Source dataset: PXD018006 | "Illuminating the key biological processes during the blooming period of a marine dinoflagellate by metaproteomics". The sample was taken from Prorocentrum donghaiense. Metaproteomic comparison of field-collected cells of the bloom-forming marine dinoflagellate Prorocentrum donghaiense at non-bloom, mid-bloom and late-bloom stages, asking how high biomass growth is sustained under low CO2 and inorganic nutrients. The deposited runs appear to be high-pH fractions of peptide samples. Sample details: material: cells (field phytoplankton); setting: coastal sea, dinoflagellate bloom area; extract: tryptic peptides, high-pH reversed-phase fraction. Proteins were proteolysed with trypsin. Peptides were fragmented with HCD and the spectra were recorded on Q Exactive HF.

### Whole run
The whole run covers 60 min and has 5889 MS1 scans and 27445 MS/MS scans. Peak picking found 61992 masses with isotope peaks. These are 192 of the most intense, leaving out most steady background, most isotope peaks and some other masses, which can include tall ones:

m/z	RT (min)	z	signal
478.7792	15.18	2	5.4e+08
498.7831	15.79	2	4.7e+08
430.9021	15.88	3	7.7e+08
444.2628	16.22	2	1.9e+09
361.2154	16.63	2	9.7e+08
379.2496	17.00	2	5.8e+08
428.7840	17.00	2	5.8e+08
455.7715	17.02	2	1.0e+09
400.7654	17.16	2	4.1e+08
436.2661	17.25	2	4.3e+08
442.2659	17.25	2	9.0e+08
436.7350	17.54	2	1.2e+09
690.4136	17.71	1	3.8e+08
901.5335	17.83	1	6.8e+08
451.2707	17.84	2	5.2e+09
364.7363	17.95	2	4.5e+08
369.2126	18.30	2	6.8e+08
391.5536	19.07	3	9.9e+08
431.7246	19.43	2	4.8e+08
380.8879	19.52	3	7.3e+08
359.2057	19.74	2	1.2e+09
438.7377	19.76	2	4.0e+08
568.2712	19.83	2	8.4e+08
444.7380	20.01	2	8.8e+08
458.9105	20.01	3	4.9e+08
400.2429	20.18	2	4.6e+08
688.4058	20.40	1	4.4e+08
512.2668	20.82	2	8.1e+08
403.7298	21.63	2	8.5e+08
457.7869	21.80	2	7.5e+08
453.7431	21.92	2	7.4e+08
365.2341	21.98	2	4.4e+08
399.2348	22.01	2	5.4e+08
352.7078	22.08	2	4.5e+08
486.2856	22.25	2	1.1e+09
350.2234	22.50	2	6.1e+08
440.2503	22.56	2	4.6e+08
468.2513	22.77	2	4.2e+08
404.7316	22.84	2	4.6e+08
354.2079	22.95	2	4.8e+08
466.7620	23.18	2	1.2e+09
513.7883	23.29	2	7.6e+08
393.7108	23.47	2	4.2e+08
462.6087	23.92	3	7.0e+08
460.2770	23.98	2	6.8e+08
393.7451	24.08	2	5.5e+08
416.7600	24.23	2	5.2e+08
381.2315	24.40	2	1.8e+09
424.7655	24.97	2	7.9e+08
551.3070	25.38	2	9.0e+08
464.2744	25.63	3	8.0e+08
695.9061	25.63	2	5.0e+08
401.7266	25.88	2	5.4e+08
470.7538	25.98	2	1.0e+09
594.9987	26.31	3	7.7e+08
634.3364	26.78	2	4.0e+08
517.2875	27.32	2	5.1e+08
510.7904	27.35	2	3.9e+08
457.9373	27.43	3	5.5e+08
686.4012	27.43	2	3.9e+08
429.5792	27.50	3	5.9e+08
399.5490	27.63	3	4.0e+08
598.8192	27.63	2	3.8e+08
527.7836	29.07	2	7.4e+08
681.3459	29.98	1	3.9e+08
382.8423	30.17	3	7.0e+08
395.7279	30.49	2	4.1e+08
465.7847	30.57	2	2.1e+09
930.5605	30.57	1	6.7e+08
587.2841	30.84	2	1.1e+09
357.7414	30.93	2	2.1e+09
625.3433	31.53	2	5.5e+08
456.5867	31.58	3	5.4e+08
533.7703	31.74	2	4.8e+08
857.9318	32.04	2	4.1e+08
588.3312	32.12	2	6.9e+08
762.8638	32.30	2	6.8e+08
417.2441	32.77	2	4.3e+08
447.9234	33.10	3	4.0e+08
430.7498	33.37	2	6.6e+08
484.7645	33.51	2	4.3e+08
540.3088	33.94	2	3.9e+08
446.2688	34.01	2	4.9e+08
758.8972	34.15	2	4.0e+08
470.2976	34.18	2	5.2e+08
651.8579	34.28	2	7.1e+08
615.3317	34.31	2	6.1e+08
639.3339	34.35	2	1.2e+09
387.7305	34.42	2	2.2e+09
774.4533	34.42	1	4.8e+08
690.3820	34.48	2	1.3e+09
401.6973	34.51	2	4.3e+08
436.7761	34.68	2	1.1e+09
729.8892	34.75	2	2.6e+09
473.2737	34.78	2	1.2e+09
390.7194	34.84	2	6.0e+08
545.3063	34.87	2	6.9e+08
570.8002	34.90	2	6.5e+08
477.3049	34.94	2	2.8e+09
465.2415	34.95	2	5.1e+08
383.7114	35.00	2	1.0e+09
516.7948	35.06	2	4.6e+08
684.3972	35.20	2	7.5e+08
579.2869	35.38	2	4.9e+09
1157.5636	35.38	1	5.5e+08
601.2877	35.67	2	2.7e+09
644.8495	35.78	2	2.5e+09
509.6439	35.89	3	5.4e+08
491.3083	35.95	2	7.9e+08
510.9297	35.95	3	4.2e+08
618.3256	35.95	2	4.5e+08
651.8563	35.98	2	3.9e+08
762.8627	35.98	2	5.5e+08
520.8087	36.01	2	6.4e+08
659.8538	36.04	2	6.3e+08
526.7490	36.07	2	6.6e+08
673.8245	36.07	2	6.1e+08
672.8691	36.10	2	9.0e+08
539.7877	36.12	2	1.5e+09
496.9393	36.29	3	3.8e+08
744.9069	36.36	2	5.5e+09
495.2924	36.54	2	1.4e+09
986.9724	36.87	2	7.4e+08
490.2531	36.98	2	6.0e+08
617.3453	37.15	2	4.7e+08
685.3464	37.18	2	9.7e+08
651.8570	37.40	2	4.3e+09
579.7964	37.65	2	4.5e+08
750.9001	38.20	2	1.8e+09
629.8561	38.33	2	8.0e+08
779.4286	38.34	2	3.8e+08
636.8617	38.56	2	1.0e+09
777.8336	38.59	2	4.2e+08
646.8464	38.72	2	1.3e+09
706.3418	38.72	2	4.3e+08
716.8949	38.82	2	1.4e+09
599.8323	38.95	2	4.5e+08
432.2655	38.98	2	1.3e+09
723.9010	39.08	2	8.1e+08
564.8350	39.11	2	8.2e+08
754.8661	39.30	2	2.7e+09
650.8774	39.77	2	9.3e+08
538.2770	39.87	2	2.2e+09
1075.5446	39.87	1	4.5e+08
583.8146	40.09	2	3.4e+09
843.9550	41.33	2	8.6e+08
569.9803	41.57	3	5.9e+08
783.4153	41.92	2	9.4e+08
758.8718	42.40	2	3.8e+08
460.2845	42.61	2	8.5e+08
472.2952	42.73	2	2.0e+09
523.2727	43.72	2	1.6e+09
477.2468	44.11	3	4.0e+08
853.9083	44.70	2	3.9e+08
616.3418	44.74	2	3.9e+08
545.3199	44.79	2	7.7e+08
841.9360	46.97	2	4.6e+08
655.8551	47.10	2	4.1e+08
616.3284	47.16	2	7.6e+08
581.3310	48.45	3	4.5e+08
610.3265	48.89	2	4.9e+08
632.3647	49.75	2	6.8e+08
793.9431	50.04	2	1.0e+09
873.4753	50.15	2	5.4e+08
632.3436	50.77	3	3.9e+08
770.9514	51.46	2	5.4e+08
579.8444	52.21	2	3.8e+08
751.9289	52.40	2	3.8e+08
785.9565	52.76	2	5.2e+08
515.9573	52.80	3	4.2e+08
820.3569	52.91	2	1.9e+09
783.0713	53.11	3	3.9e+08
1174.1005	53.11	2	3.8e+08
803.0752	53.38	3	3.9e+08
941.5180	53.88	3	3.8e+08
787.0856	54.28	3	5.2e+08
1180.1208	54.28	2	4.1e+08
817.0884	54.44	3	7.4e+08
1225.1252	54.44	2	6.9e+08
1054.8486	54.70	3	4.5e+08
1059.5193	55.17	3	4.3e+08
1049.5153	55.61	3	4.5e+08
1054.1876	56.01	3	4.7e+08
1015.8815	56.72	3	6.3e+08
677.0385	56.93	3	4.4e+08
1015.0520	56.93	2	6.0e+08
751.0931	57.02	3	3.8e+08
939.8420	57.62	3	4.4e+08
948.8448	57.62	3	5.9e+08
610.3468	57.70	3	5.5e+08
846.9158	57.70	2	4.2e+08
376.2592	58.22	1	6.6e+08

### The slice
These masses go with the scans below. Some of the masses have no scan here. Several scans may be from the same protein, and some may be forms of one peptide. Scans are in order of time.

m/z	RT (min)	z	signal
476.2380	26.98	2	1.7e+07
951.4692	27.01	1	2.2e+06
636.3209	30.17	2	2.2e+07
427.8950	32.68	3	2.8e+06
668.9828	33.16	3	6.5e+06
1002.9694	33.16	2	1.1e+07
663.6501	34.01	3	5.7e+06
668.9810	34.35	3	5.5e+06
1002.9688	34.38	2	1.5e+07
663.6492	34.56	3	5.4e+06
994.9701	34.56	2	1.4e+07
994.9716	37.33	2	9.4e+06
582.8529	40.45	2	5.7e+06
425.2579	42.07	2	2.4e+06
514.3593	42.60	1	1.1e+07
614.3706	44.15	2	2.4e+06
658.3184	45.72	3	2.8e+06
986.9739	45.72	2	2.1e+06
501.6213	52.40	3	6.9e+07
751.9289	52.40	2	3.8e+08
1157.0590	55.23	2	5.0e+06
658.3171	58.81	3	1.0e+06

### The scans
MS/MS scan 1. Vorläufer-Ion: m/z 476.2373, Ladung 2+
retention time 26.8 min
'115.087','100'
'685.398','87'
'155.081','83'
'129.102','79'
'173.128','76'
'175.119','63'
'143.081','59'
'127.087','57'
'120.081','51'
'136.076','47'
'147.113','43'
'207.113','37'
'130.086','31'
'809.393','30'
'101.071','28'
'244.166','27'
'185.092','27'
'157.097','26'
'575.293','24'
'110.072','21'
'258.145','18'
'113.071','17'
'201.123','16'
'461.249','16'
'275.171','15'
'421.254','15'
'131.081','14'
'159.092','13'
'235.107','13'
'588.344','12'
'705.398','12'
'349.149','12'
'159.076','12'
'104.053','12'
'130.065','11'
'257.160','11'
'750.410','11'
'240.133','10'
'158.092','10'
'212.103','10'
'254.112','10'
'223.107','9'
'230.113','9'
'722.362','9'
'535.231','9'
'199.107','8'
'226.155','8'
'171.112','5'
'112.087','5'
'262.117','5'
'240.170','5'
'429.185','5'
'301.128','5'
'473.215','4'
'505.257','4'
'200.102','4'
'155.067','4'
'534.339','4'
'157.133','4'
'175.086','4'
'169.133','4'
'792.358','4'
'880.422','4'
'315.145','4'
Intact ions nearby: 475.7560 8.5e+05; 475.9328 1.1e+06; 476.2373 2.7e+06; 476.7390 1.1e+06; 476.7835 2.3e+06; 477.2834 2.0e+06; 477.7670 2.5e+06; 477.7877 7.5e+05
Best match: AASFNWQK
Confidence: 99%
From: ribulose-bisphosphate carboxylase (rbcL, U3NHZ5, Prorocentrum donghaiense)
Interpreted peaks:
a2: 115.087
y1-H2O: 129.102
b2: 143.081
imm F: 120.081
y1: 147.113
y1-NH3: 130.086
y6: 809.393
imm Q: 101.071
y4: 575.293
y2-NH3: 258.145
y3: 461.249
y2: 275.171
imm W: 159.092
internal-SFN: 349.149
y2-H2O: 257.160
b3-H2O: 212.103
b3: 230.113
y5: 722.362
internal-SFNW: 535.231
internal-NWQ: 429.185
b5-H2O: 473.215
y6-NH3: 792.358
y7: 880.422

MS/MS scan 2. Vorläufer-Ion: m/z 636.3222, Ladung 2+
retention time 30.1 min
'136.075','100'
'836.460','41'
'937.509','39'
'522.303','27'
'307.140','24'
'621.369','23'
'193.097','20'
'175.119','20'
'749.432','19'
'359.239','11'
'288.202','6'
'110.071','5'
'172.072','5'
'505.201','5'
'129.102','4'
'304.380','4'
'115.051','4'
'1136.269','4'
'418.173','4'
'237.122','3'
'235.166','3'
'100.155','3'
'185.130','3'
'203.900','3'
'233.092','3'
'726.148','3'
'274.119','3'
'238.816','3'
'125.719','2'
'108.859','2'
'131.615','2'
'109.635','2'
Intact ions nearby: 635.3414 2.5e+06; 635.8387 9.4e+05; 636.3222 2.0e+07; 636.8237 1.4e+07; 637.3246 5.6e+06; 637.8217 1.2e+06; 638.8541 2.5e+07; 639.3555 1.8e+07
Best match: GGGYTSQVYALR
Confidence: 75%
Also possible: something else 25%
Interpreted peaks:
imm Y: 136.075
y7: 836.460
y8: 937.509
y4: 522.303
y5: 621.369
y1: 175.119
y6: 749.432
y3: 359.239
y2: 288.202
b3: 172.072
b6-H2O: 505.201
b2: 115.051
b5-H2O: 418.173
internal-AL: 185.130

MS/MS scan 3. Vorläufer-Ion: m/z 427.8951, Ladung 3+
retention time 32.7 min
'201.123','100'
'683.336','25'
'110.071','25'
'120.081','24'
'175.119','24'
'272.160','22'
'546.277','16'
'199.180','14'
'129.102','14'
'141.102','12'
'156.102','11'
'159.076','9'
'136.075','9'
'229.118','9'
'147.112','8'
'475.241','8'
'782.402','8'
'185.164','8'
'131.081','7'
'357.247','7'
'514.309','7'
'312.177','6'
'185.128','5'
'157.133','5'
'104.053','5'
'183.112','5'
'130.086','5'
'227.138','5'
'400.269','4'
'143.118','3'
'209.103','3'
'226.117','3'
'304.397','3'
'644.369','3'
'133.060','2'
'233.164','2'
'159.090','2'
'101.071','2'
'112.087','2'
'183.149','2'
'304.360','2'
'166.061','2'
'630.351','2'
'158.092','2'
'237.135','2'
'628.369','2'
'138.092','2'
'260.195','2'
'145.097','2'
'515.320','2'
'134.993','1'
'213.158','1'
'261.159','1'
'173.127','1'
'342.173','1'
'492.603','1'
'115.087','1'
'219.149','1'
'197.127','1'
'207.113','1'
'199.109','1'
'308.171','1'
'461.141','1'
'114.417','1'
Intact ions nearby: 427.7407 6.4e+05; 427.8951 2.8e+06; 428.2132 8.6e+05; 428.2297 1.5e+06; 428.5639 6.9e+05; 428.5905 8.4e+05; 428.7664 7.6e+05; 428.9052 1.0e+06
Best match: DISALVHAYHR
Confidence: 99%
From: Cytochrome b5 heme-binding domain-containing protein (PCOR1329_LOCUS74382, A0ABN9XA18, Prorocentrum cordatum)
Interpreted peaks:
a2: 201.123
y5: 683.336
imm H: 110.071
y1: 175.119
internal-ISA: 272.160
y4: 546.277
internal-SA: 159.076
imm Y: 136.075
b2: 229.118
y3: 475.241
y6: 782.402
internal-LV-CO: 185.164
internal-SA-CO: 131.081
y2: 312.177
internal-AL: 185.128
internal-AL-CO: 157.133
internal-HA: 209.103
imm R-NH3: 112.087
y1-NH3: 158.092
internal-VH: 237.135
internal-LV: 213.158
y5(2+): 342.173
internal-VHA: 308.171

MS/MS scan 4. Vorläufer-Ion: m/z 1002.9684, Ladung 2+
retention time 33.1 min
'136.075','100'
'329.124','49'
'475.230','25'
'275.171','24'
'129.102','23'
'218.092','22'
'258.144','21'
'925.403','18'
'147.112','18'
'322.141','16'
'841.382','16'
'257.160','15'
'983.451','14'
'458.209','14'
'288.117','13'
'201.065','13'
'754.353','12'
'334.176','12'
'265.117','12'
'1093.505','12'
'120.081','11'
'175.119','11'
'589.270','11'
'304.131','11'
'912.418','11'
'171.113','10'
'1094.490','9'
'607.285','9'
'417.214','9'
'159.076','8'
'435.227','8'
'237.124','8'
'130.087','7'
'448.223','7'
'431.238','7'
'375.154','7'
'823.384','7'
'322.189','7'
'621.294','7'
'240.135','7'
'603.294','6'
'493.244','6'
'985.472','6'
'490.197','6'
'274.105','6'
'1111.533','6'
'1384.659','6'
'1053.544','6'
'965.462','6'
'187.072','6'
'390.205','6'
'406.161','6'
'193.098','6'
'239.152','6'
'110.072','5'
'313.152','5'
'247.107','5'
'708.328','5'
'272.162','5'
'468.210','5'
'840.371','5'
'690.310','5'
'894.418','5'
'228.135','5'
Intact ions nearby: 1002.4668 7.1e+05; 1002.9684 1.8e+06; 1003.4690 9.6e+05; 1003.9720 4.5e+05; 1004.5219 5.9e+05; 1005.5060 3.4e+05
Best match: LGYTGESSVQAASFNW(+31.99)QK
Confidence: 90%
From: ribulose-bisphosphate carboxylase (rbcL, U3NHZ5, Prorocentrum donghaiense)
Interpreted peaks:
imm Y: 136.075
y3-H2O: 475.230
y2: 275.171
y1-H2O: 129.102
y2-NH3: 258.144
y1: 147.112
internal-GYT: 322.141
y6: 841.382
y2-H2O: 257.160
y8: 983.451
internal-TGE: 288.117
y5: 754.353
b3: 334.176
internal-YT: 265.117
b11: 1093.505
imm F: 120.081
y4-H2O: 589.270
internal-GYT-H2O: 304.131
y7: 912.418
b2: 171.113
y9-NH3: 1094.490
y4: 607.285
b4-H2O: 417.214
internal-TG: 159.076
b4: 435.227
internal-YT-CO: 237.124
y1-NH3: 130.087
internal-TGES: 375.154
y6-H2O: 823.384
b6: 621.294
y3: 493.244
internal-GES: 274.105
y9: 1111.533
y12: 1384.659
y8-H2O: 965.462
internal-GE: 187.072
internal-YT-H2O: 247.107
b7: 708.328
b7-H2O: 690.310
b9: 894.418
internal-VQ: 228.135

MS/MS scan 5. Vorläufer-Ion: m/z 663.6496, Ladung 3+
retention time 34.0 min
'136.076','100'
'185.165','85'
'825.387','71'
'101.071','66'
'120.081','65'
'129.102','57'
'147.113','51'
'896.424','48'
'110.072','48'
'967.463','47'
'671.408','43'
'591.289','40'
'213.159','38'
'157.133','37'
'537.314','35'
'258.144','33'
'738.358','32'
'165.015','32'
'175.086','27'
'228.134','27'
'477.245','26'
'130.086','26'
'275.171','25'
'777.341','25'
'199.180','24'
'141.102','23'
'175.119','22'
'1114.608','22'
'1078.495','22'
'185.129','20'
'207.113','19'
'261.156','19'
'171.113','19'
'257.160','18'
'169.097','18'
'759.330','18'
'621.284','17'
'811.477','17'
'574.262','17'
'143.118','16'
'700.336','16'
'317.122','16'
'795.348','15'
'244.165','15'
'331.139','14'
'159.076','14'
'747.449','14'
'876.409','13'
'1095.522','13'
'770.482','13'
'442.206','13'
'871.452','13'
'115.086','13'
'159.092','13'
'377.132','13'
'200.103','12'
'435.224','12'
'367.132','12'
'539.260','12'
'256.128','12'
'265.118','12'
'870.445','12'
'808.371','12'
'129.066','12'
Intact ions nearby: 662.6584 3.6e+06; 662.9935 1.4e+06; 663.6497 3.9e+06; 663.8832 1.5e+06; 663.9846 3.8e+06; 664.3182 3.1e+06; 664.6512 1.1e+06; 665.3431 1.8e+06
Against scan 4, this peptide measures about 16.00 Da lighter. Recurring here: that scan's b2, b4, b6, y1 and y2. Shifted by that mass: that scan's y3 to 477.245, y4 to 591.289, y5 to 738.358, y6 to 825.387, y7 to 896.424.
Best match: LGYTGESSVQAASFNW(+15.99)QK
Confidence: 90%
From: ribulose-bisphosphate carboxylase (rbcL, U3NHZ5, Prorocentrum donghaiense)
Interpreted peaks:
imm Y: 136.076
y6: 825.387
imm Q: 101.071
imm F: 120.081
y1-H2O: 129.102
y1: 147.113
y7: 896.424
y8: 967.463
y4: 591.289
y2-NH3: 258.144
y5: 738.358
internal-VQ: 228.134
y3: 477.245
y1-NH3: 130.086
y2: 275.171
b8-H2O: 777.341
y9-NH3: 1078.495
b2: 171.113
y2-H2O: 257.160
b6: 621.284
y4-NH3: 574.262
a2: 143.118
internal-NW(+15.99): 317.122
b8: 795.348
internal-W(+15.99)Q: 331.139
internal-TG: 159.076
b9-H2O: 876.409
y9: 1095.522
imm W: 159.092
internal-QA: 200.103
b4: 435.224
y9-H2O(2+): 539.260
internal-YT: 265.118

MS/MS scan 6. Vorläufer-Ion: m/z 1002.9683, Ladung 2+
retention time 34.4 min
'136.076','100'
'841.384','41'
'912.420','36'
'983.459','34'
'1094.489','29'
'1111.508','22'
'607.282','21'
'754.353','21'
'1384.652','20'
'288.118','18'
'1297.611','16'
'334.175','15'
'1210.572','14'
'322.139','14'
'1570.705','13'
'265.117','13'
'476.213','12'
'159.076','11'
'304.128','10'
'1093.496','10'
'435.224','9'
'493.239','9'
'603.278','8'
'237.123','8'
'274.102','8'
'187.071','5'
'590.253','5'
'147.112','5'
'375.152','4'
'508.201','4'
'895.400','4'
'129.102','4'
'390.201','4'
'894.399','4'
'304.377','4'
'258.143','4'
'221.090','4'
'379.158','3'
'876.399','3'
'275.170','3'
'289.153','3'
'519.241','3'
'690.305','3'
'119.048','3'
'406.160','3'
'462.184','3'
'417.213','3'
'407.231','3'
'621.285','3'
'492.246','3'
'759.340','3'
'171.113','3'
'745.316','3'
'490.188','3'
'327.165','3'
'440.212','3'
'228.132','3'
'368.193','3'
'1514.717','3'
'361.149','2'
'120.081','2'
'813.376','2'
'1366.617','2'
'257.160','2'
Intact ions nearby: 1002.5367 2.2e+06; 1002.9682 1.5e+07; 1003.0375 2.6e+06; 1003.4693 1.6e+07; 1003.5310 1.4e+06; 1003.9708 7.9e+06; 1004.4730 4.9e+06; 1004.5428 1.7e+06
The same precursor as scan 4. Recurring here: scan 4's y3, y4, y5, y6, y7, y8, y9 and y12.
Best match: LGYTGESSVQAASFNW(+31.99)QK
Confidence: 90%
From: ribulose-bisphosphate carboxylase (rbcL, U3NHZ5, Prorocentrum donghaiense)
Interpreted peaks:
imm Y: 136.076
y6: 841.384
y7: 912.420
y8: 983.459
y9-NH3: 1094.489
y9: 1111.508
y4: 607.282
y5: 754.353
y12: 1384.652
internal-TGE: 288.118
y11: 1297.611
b3: 334.175
y10: 1210.572
internal-GYT: 322.139
y14: 1570.705
internal-YT: 265.117
y3-NH3: 476.213
internal-TG: 159.076
internal-GYT-H2O: 304.128
b11: 1093.496
b4: 435.224
y3: 493.239
b6-H2O: 603.278
internal-YT-CO: 237.123
internal-GES: 274.102
internal-GE: 187.071
y4-NH3: 590.253
y1: 147.112
internal-TGES: 375.152
y7-NH3: 895.400
y1-H2O: 129.102
y7-H2O: 894.399
y2-NH3: 258.143
internal-GY: 221.090
internal-GYTG: 379.158
b9-H2O: 876.399
y2: 275.170
b7-H2O: 690.305
b4-H2O: 417.213
a4: 407.231
b6: 621.285
b5: 492.246
b2: 171.113
internal-VQ: 228.132
imm F: 120.081
y12-H2O: 1366.617
y2-H2O: 257.160

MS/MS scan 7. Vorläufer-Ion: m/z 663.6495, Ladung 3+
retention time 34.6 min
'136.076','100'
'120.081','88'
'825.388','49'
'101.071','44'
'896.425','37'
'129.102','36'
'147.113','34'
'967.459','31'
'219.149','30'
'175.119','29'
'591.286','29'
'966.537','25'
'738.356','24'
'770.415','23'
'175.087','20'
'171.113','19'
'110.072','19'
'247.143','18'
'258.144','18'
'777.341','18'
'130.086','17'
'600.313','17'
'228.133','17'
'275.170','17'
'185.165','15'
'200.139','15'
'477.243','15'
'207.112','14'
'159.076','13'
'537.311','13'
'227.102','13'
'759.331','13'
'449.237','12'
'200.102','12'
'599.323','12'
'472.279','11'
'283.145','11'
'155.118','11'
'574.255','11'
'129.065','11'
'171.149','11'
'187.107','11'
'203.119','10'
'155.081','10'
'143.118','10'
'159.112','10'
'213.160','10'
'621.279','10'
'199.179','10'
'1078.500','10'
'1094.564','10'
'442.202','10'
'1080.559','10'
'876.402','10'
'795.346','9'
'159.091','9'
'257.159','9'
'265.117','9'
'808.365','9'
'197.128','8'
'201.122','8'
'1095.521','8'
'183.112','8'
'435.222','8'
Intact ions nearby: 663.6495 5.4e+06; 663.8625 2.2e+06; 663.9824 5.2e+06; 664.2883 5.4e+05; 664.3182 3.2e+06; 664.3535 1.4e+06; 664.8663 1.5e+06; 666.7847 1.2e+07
Same precursor as scan 5. The peaks in common include scan 5's y2, y3, y4, y5, y6, y7, y8 and y9.
Best match: LGYTGESSVQAASFNW(+15.99)QK
Confidence: 90%
From: ribulose-bisphosphate carboxylase (rbcL, U3NHZ5, Prorocentrum donghaiense)
Interpreted peaks:
imm Y: 136.076
imm F: 120.081
y6: 825.388
imm Q: 101.071
y7: 896.425
y1-H2O: 129.102
y1: 147.113
y8: 967.459
y4: 591.286
y5: 738.356
b2: 171.113
y2-NH3: 258.144
b8-H2O: 777.341
y1-NH3: 130.086
internal-VQ: 228.133
y2: 275.170
internal-VQ-CO: 200.139
y3: 477.243
internal-TG: 159.076
internal-QA: 200.102
y4-NH3: 574.255
internal-SV: 187.107
a2: 143.118
internal-SV-CO: 159.112
b6: 621.279
y9-NH3: 1078.500
b9-H2O: 876.402
b8: 795.346
imm W: 159.091
y2-H2O: 257.159
internal-YT: 265.117
y6-NH3: 808.365
y9: 1095.521
b4: 435.222

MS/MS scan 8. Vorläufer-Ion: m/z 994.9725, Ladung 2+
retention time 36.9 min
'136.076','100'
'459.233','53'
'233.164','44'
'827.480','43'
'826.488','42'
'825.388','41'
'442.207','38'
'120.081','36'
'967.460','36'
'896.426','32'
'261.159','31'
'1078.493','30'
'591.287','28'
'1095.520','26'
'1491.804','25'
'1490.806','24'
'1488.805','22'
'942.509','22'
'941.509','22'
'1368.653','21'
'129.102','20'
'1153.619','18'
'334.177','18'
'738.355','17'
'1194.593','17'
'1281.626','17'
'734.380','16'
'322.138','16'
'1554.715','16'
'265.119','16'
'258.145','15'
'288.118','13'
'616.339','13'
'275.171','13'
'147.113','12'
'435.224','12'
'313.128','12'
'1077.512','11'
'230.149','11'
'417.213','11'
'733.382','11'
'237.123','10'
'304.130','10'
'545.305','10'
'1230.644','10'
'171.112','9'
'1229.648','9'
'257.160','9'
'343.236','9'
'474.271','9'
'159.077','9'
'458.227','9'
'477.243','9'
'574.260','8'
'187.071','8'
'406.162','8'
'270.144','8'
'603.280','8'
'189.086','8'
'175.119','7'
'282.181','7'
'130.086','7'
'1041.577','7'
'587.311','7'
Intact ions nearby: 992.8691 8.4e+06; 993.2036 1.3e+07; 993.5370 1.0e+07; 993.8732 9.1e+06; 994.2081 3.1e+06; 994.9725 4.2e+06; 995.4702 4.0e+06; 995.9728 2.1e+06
The same neutral mass as scan 5, at another charge, but 3 min later. Shared peaks include that scan's y2, y3, y4, y5, y6, y7, y8 and y9.
Best match: LGYTGESSVQAASFNW(+15.99)QK
Confidence: 90%
From: ribulose-bisphosphate carboxylase (rbcL, U3NHZ5, Prorocentrum donghaiense)
Interpreted peaks:
imm Y: 136.076
y3-H2O: 459.233
y6: 825.388
imm F: 120.081
y8: 967.460
y7: 896.426
y9-NH3: 1078.493
y4: 591.287
y9: 1095.520
y12: 1368.653
y1-H2O: 129.102
b3: 334.177
y5: 738.355
y10: 1194.593
y11: 1281.626
internal-GYT: 322.138
y14: 1554.715
internal-YT: 265.119
y2-NH3: 258.145
internal-TGE: 288.118
y2: 275.171
y1: 147.113
b4: 435.224
y9-H2O: 1077.512
b4-H2O: 417.213
internal-YT-CO: 237.123
internal-GYT-H2O: 304.130
b2: 171.112
y2-H2O: 257.160
internal-TG: 159.077
y3: 477.243
y4-NH3: 574.260
internal-GE: 187.071
b6-H2O: 603.280
y1-NH3: 130.086

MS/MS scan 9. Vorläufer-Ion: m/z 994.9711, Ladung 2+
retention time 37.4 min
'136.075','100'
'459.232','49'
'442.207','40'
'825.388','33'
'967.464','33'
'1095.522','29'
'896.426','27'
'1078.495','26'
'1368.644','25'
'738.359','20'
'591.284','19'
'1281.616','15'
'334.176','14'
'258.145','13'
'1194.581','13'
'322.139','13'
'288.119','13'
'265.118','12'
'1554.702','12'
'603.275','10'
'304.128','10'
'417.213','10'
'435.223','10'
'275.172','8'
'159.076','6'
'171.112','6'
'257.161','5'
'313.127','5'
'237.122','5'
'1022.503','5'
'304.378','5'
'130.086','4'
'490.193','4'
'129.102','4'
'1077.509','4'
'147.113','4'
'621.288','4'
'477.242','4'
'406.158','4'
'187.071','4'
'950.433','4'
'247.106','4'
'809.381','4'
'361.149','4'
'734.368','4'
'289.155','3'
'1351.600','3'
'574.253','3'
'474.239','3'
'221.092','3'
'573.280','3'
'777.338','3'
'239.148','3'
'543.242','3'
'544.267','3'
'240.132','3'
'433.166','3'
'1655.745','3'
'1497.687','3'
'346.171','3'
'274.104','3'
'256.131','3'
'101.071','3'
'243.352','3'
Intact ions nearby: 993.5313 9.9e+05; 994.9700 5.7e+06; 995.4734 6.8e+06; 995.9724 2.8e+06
Same neutral mass as scan 5, at another charge, but 3 min later. The peaks in common include that scan's y2, y3, y4, y5, y6, y7, y8 and y9.
Best match: LGYTGESSVQAASFNW(+15.99)QK
Confidence: 90%
From: ribulose-bisphosphate carboxylase (rbcL, U3NHZ5, Prorocentrum donghaiense)
Interpreted peaks:
imm Y: 136.075
y3-H2O: 459.232
y6: 825.388
y8: 967.464
y9: 1095.522
y7: 896.426
y9-NH3: 1078.495
y12: 1368.644
y5: 738.359
y4: 591.284
y11: 1281.616
b3: 334.176
y2-NH3: 258.145
y10: 1194.581
internal-GYT: 322.139
internal-TGE: 288.119
internal-YT: 265.118
y14: 1554.702
b6-H2O: 603.275
internal-GYT-H2O: 304.128
b4-H2O: 417.213
b4: 435.223
y2: 275.172
internal-TG: 159.076
b2: 171.112
y2-H2O: 257.161
internal-YT-CO: 237.122
y1-NH3: 130.086
y1-H2O: 129.102
y9-H2O: 1077.509
y1: 147.113
b6: 621.288
y3: 477.242
internal-GE: 187.071
y8-NH3: 950.433
internal-YT-H2O: 247.106
y4-NH3: 574.253
b5-H2O: 474.239
internal-GY: 221.092
y4-H2O: 573.280
b8-H2O: 777.338
y15: 1655.745
y13: 1497.687
internal-GES: 274.104
imm Q: 101.071

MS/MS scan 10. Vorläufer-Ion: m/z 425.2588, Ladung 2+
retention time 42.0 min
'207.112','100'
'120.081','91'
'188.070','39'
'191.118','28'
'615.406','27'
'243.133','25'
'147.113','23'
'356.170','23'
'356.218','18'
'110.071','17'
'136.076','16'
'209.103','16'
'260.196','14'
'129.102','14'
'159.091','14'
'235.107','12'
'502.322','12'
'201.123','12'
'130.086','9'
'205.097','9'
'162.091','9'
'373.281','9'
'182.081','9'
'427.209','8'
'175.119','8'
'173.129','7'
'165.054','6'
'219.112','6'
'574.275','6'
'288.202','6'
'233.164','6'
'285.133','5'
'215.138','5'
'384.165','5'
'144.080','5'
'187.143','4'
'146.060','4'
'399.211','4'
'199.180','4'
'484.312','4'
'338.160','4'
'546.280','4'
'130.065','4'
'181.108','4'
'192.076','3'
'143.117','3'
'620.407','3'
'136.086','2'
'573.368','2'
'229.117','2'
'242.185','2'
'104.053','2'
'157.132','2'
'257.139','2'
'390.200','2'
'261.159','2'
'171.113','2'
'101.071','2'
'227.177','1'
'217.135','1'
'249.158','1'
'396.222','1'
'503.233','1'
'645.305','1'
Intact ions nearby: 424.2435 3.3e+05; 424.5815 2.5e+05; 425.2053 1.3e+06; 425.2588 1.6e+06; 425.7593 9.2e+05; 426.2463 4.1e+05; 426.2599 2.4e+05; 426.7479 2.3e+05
Best match: SFLELIK
Confidence: 98%
From: AAA+ ATPase domain-containing protein (PCOR1329_LOCUS2224, A0ABN9PEF7, Prorocentrum cordatum)
Interpreted peaks:
a2: 207.112
imm F: 120.081
y5: 615.406
internal-LE: 243.133
y1: 147.113
internal-LEL: 356.218
y2: 260.196
y1-H2O: 129.102
b2: 235.107
y4: 502.322
y1-NH3: 130.086
y3: 373.281
internal-FL-CO: 233.164
internal-LE-CO: 215.138
internal-LI-CO: 199.180
y4-H2O: 484.312
y2-H2O: 242.185
internal-FLE: 390.200
internal-FL: 261.159
internal-LI: 227.177

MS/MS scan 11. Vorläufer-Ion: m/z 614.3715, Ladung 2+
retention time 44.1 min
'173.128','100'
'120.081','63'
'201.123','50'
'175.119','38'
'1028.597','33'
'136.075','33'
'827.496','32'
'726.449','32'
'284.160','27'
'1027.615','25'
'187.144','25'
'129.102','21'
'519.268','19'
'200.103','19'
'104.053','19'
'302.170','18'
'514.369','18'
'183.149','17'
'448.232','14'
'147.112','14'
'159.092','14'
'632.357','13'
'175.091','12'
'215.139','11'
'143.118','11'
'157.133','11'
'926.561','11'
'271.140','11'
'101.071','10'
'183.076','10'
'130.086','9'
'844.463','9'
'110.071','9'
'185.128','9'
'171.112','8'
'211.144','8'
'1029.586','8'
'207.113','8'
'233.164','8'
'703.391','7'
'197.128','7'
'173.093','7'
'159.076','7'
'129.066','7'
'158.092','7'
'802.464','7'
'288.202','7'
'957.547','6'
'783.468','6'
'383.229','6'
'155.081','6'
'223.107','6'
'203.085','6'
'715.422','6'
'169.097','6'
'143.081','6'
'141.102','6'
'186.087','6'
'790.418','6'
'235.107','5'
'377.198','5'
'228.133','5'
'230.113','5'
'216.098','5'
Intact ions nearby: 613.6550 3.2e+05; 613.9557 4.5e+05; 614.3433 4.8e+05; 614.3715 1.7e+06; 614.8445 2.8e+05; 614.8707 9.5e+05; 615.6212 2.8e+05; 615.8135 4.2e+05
Best match: SITVTPDILLR
Confidence: 99%
From: AAA+ ATPase domain-containing protein (PCOR1329_LOCUS2224, A0ABN9PEF7, Prorocentrum cordatum)
Interpreted peaks:
a2: 173.128
b2: 201.123
y1: 175.119
y7: 827.496
y6: 726.449
b3-H2O: 284.160
y9: 1027.615
b3: 302.170
y4: 514.369
y8: 926.561
y1-NH3: 158.092
y2: 288.202
b4-H2O: 383.229

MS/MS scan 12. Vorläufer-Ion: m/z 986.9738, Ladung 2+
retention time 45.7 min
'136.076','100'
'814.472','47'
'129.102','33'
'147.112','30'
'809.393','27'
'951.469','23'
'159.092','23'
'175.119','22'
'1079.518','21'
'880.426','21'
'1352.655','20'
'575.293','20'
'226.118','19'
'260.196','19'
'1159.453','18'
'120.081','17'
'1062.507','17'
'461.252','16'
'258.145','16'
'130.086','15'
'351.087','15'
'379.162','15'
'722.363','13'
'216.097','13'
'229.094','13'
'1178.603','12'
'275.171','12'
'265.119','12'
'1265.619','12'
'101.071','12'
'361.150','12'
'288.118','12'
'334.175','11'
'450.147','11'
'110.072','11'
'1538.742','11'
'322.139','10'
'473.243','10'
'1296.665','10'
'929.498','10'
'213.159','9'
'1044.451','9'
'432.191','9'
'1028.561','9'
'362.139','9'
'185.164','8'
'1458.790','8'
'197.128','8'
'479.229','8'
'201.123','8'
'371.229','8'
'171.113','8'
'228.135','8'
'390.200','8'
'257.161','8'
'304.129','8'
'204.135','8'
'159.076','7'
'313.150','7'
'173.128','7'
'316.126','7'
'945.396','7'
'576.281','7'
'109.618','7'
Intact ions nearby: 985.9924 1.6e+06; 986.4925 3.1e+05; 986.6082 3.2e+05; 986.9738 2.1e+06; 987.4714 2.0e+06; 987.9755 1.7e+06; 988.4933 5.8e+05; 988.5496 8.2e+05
Compared with scan 7, this peptide measures about 15.99 Da lighter. Shared peaks include scan 7's b2, y1 and y2. Moved by the same mass: that scan's y3 to 461.252, y4 to 575.293, y5 to 722.363, y6 to 809.393, y7 to 880.426.
Best match: LGYTGESSVQAASFNWQK
Confidence: 99%
From: ribulose-bisphosphate carboxylase (rbcL, U3NHZ5, Prorocentrum donghaiense)
Interpreted peaks:
imm Y: 136.076
y1-H2O: 129.102
y1: 147.112
y6: 809.393
y8: 951.469
imm W: 159.092
y9: 1079.518
y7: 880.426
y12: 1352.655
y4: 575.293
imm F: 120.081
y9-NH3: 1062.507
y3: 461.252
y2-NH3: 258.145
y1-NH3: 130.086
internal-GYTG: 379.162
y5: 722.363
y10: 1178.603
y2: 275.171
internal-YT: 265.119
y11: 1265.619
imm Q: 101.071
internal-TGE: 288.118
b3: 334.175
y14: 1538.742
internal-GYT: 322.139
b2: 171.113
internal-VQ: 228.135
y2-H2O: 257.161
internal-GYT-H2O: 304.129
internal-TG: 159.076

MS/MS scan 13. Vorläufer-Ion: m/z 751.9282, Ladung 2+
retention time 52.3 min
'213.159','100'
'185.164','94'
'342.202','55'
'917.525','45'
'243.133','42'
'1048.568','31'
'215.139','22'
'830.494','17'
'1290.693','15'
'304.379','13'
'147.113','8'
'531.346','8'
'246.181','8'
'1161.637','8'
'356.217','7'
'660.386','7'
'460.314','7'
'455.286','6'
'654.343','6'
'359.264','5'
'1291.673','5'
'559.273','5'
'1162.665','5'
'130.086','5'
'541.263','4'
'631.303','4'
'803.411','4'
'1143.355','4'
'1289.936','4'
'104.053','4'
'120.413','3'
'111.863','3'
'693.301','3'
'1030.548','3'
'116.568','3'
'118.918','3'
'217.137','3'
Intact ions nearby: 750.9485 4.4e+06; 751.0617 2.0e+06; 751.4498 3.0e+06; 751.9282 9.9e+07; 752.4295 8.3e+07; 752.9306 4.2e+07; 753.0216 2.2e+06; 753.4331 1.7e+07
Best match: VLELMSGLEATIVK
Confidence: 99%
From: Uncharacterized protein (PCOR1329_LOCUS38386, A0ABN9TEM3, Prorocentrum cordatum)
Interpreted peaks:
b2: 213.159
a2: 185.164
b3: 342.202
y9: 917.525
internal-LE: 243.133
y10: 1048.568
internal-TI: 215.139
y8: 830.494
y12: 1290.693
y1: 147.113
y5: 531.346
y2: 246.181
y11: 1161.637
internal-LEL: 356.217
y6: 660.386
y4: 460.314
b4: 455.286
y3: 359.264
y1-NH3: 130.086
imm M: 104.053
y10-H2O: 1030.548

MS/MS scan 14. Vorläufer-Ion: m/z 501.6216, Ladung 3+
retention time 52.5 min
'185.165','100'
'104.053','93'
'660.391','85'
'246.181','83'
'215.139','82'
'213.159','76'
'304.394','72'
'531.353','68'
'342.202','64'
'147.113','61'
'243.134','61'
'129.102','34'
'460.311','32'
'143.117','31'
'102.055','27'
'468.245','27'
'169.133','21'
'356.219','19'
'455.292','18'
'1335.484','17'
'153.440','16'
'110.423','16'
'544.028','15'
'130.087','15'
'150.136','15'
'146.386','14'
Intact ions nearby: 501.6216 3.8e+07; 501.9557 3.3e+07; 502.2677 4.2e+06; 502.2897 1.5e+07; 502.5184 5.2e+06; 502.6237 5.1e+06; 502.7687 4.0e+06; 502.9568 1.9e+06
The same neutral mass as scan 13, at another charge and at about the same time. Shared peaks include scan 13's b2, b3, b4, y1, y2, y4, y5 and y6.
Best match: VLELMSGLEATIVK
Confidence: 99%
From: Uncharacterized protein (PCOR1329_LOCUS38386, A0ABN9TEM3, Prorocentrum cordatum)
Interpreted peaks:
a2: 185.165
imm M: 104.053
y6: 660.391
y2: 246.181
internal-TI: 215.139
b2: 213.159
y5: 531.353
b3: 342.202
y1: 147.113
internal-LE: 243.134
y1-H2O: 129.102
y4: 460.311
imm E: 102.055
internal-LEL: 356.219
b4: 455.292
y1-NH3: 130.087

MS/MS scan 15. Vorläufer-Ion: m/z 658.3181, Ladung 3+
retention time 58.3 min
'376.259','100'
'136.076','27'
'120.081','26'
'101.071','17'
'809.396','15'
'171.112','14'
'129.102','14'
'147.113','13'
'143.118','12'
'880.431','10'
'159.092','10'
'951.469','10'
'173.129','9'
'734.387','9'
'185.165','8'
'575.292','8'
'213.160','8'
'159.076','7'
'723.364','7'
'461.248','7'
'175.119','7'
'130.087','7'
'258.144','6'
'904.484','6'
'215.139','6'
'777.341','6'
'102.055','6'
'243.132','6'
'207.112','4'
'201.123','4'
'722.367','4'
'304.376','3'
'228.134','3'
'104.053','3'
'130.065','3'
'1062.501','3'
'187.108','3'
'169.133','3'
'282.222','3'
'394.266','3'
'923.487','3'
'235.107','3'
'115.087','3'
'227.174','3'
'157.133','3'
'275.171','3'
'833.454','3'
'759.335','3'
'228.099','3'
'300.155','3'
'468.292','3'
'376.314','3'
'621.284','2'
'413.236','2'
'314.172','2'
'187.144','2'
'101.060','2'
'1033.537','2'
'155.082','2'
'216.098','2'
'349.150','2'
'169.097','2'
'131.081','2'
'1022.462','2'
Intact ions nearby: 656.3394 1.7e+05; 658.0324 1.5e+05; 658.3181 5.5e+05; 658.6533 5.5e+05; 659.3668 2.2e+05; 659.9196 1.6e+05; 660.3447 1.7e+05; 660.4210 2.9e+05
Same neutral mass as scan 12, at another charge, but 13 min later. The peaks in common include that scan's y1, y2, y3, y4, y5, y6, y7 and y8.
Best match: LGYTGESSVQAASFNWQK
Confidence: 99%
From: ribulose-bisphosphate carboxylase (rbcL, U3NHZ5, Prorocentrum donghaiense)
Interpreted peaks:
imm Y: 136.076
imm F: 120.081
imm Q: 101.071
y6: 809.396
b2: 171.112
y1-H2O: 129.102
y1: 147.113
a2: 143.118
y7: 880.431
imm W: 159.092
y8: 951.469
y4: 575.292
y3: 461.248
y1-NH3: 130.087
y2-NH3: 258.144
b8-H2O: 777.341
imm E: 102.055
y5: 722.367
y9-NH3: 1062.501
y2: 275.171
b6: 621.284
internal-SFN: 349.150

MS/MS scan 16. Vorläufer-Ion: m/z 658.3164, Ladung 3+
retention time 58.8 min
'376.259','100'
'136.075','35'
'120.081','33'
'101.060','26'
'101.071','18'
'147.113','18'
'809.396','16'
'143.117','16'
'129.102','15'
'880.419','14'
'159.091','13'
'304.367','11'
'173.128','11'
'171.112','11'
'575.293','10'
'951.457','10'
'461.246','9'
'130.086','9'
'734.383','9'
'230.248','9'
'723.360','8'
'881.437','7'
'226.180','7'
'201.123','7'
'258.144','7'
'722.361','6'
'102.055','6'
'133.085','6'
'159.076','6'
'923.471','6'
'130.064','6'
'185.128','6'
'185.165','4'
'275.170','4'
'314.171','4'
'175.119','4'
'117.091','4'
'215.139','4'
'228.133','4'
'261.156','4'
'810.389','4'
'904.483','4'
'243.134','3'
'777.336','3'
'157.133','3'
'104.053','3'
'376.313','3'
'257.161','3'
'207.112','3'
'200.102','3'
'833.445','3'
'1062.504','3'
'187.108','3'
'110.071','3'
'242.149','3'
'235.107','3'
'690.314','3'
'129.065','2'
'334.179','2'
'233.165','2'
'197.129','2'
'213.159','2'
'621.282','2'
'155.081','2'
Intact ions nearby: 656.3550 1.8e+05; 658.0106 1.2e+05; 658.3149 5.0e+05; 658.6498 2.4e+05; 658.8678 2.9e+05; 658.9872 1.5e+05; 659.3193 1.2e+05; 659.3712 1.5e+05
Same precursor as scan 15. The peaks in common include scan 15's y1, y2, y3, y4, y5, y6, y7 and y8.
Best match: LGYTGESSVQAASFNWQK
Confidence: 99%
From: ribulose-bisphosphate carboxylase (rbcL, U3NHZ5, Prorocentrum donghaiense)
Interpreted peaks:
imm Y: 136.075
imm F: 120.081
imm Q: 101.071
y1: 147.113
y6: 809.396
a2: 143.117
y1-H2O: 129.102
y7: 880.419
imm W: 159.091
b2: 171.112
y4: 575.293
y8: 951.457
y3: 461.246
y1-NH3: 130.086
y2-NH3: 258.144
y5: 722.361
imm E: 102.055
y2: 275.170
b8-H2O: 777.336
y2-H2O: 257.161
y9-NH3: 1062.504
b7-H2O: 690.314
b3: 334.179
b6: 621.282

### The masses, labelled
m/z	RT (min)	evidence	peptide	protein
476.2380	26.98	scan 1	AASFNWQK	rbcL
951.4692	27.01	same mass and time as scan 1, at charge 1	AASFNWQK	rbcL
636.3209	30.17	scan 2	GGGYTSQVYALR (uncertain)	-
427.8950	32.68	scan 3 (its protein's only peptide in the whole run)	DISALVHAYHR	Cytochrome b5 heme-binding domain-containing protein (A0ABN9XA18) (rests on one peptide)
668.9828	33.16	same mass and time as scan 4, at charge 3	LGYTGESSVQAASFNW(+31.99)QK	rbcL
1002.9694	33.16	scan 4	LGYTGESSVQAASFNW(+31.99)QK	rbcL
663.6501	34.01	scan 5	LGYTGESSVQAASFNW(+15.99)QK	rbcL
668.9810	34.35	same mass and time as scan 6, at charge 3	LGYTGESSVQAASFNW(+31.99)QK	rbcL
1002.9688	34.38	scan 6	LGYTGESSVQAASFNW(+31.99)QK	rbcL
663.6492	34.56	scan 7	LGYTGESSVQAASFNW(+15.99)QK	rbcL
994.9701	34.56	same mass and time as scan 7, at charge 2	LGYTGESSVQAASFNW(+15.99)QK	rbcL
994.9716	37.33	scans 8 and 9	LGYTGESSVQAASFNW(+15.99)QK	rbcL
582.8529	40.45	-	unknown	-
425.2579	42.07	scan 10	SFLELIK	AAA+ ATPase domain-containing protein (A0ABN9PEF7)
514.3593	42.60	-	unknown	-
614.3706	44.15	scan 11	SITVTPDILLR	AAA+ ATPase domain-containing protein (A0ABN9PEF7)
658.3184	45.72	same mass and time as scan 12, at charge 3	LGYTGESSVQAASFNWQK	rbcL
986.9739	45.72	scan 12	LGYTGESSVQAASFNWQK	rbcL
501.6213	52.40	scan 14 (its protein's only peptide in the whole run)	VLELMSGLEATIVK	Uncharacterized protein (A0ABN9TEM3) (rests on one peptide)
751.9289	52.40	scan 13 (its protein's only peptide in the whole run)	VLELMSGLEATIVK	Uncharacterized protein (A0ABN9TEM3) (rests on one peptide)
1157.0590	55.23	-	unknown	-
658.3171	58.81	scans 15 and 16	LGYTGESSVQAASFNWQK	rbcL

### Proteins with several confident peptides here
- Scans 1, 4, 5, 6, 7, 8, 9, 12, 15 and 16: 2 peptides of ribulose-bisphosphate carboxylase (rbcL, U3NHZ5, Prorocentrum donghaiense). These scans cover residues 510-527 of its 637 residues.
- Scans 10 and 11: 2 peptides of AAA+ ATPase domain-containing protein (PCOR1329_LOCUS2224, A0ABN9PEF7, Prorocentrum cordatum). These scans cover residues 1048-1058 and 2712-2718 of its 4239 residues.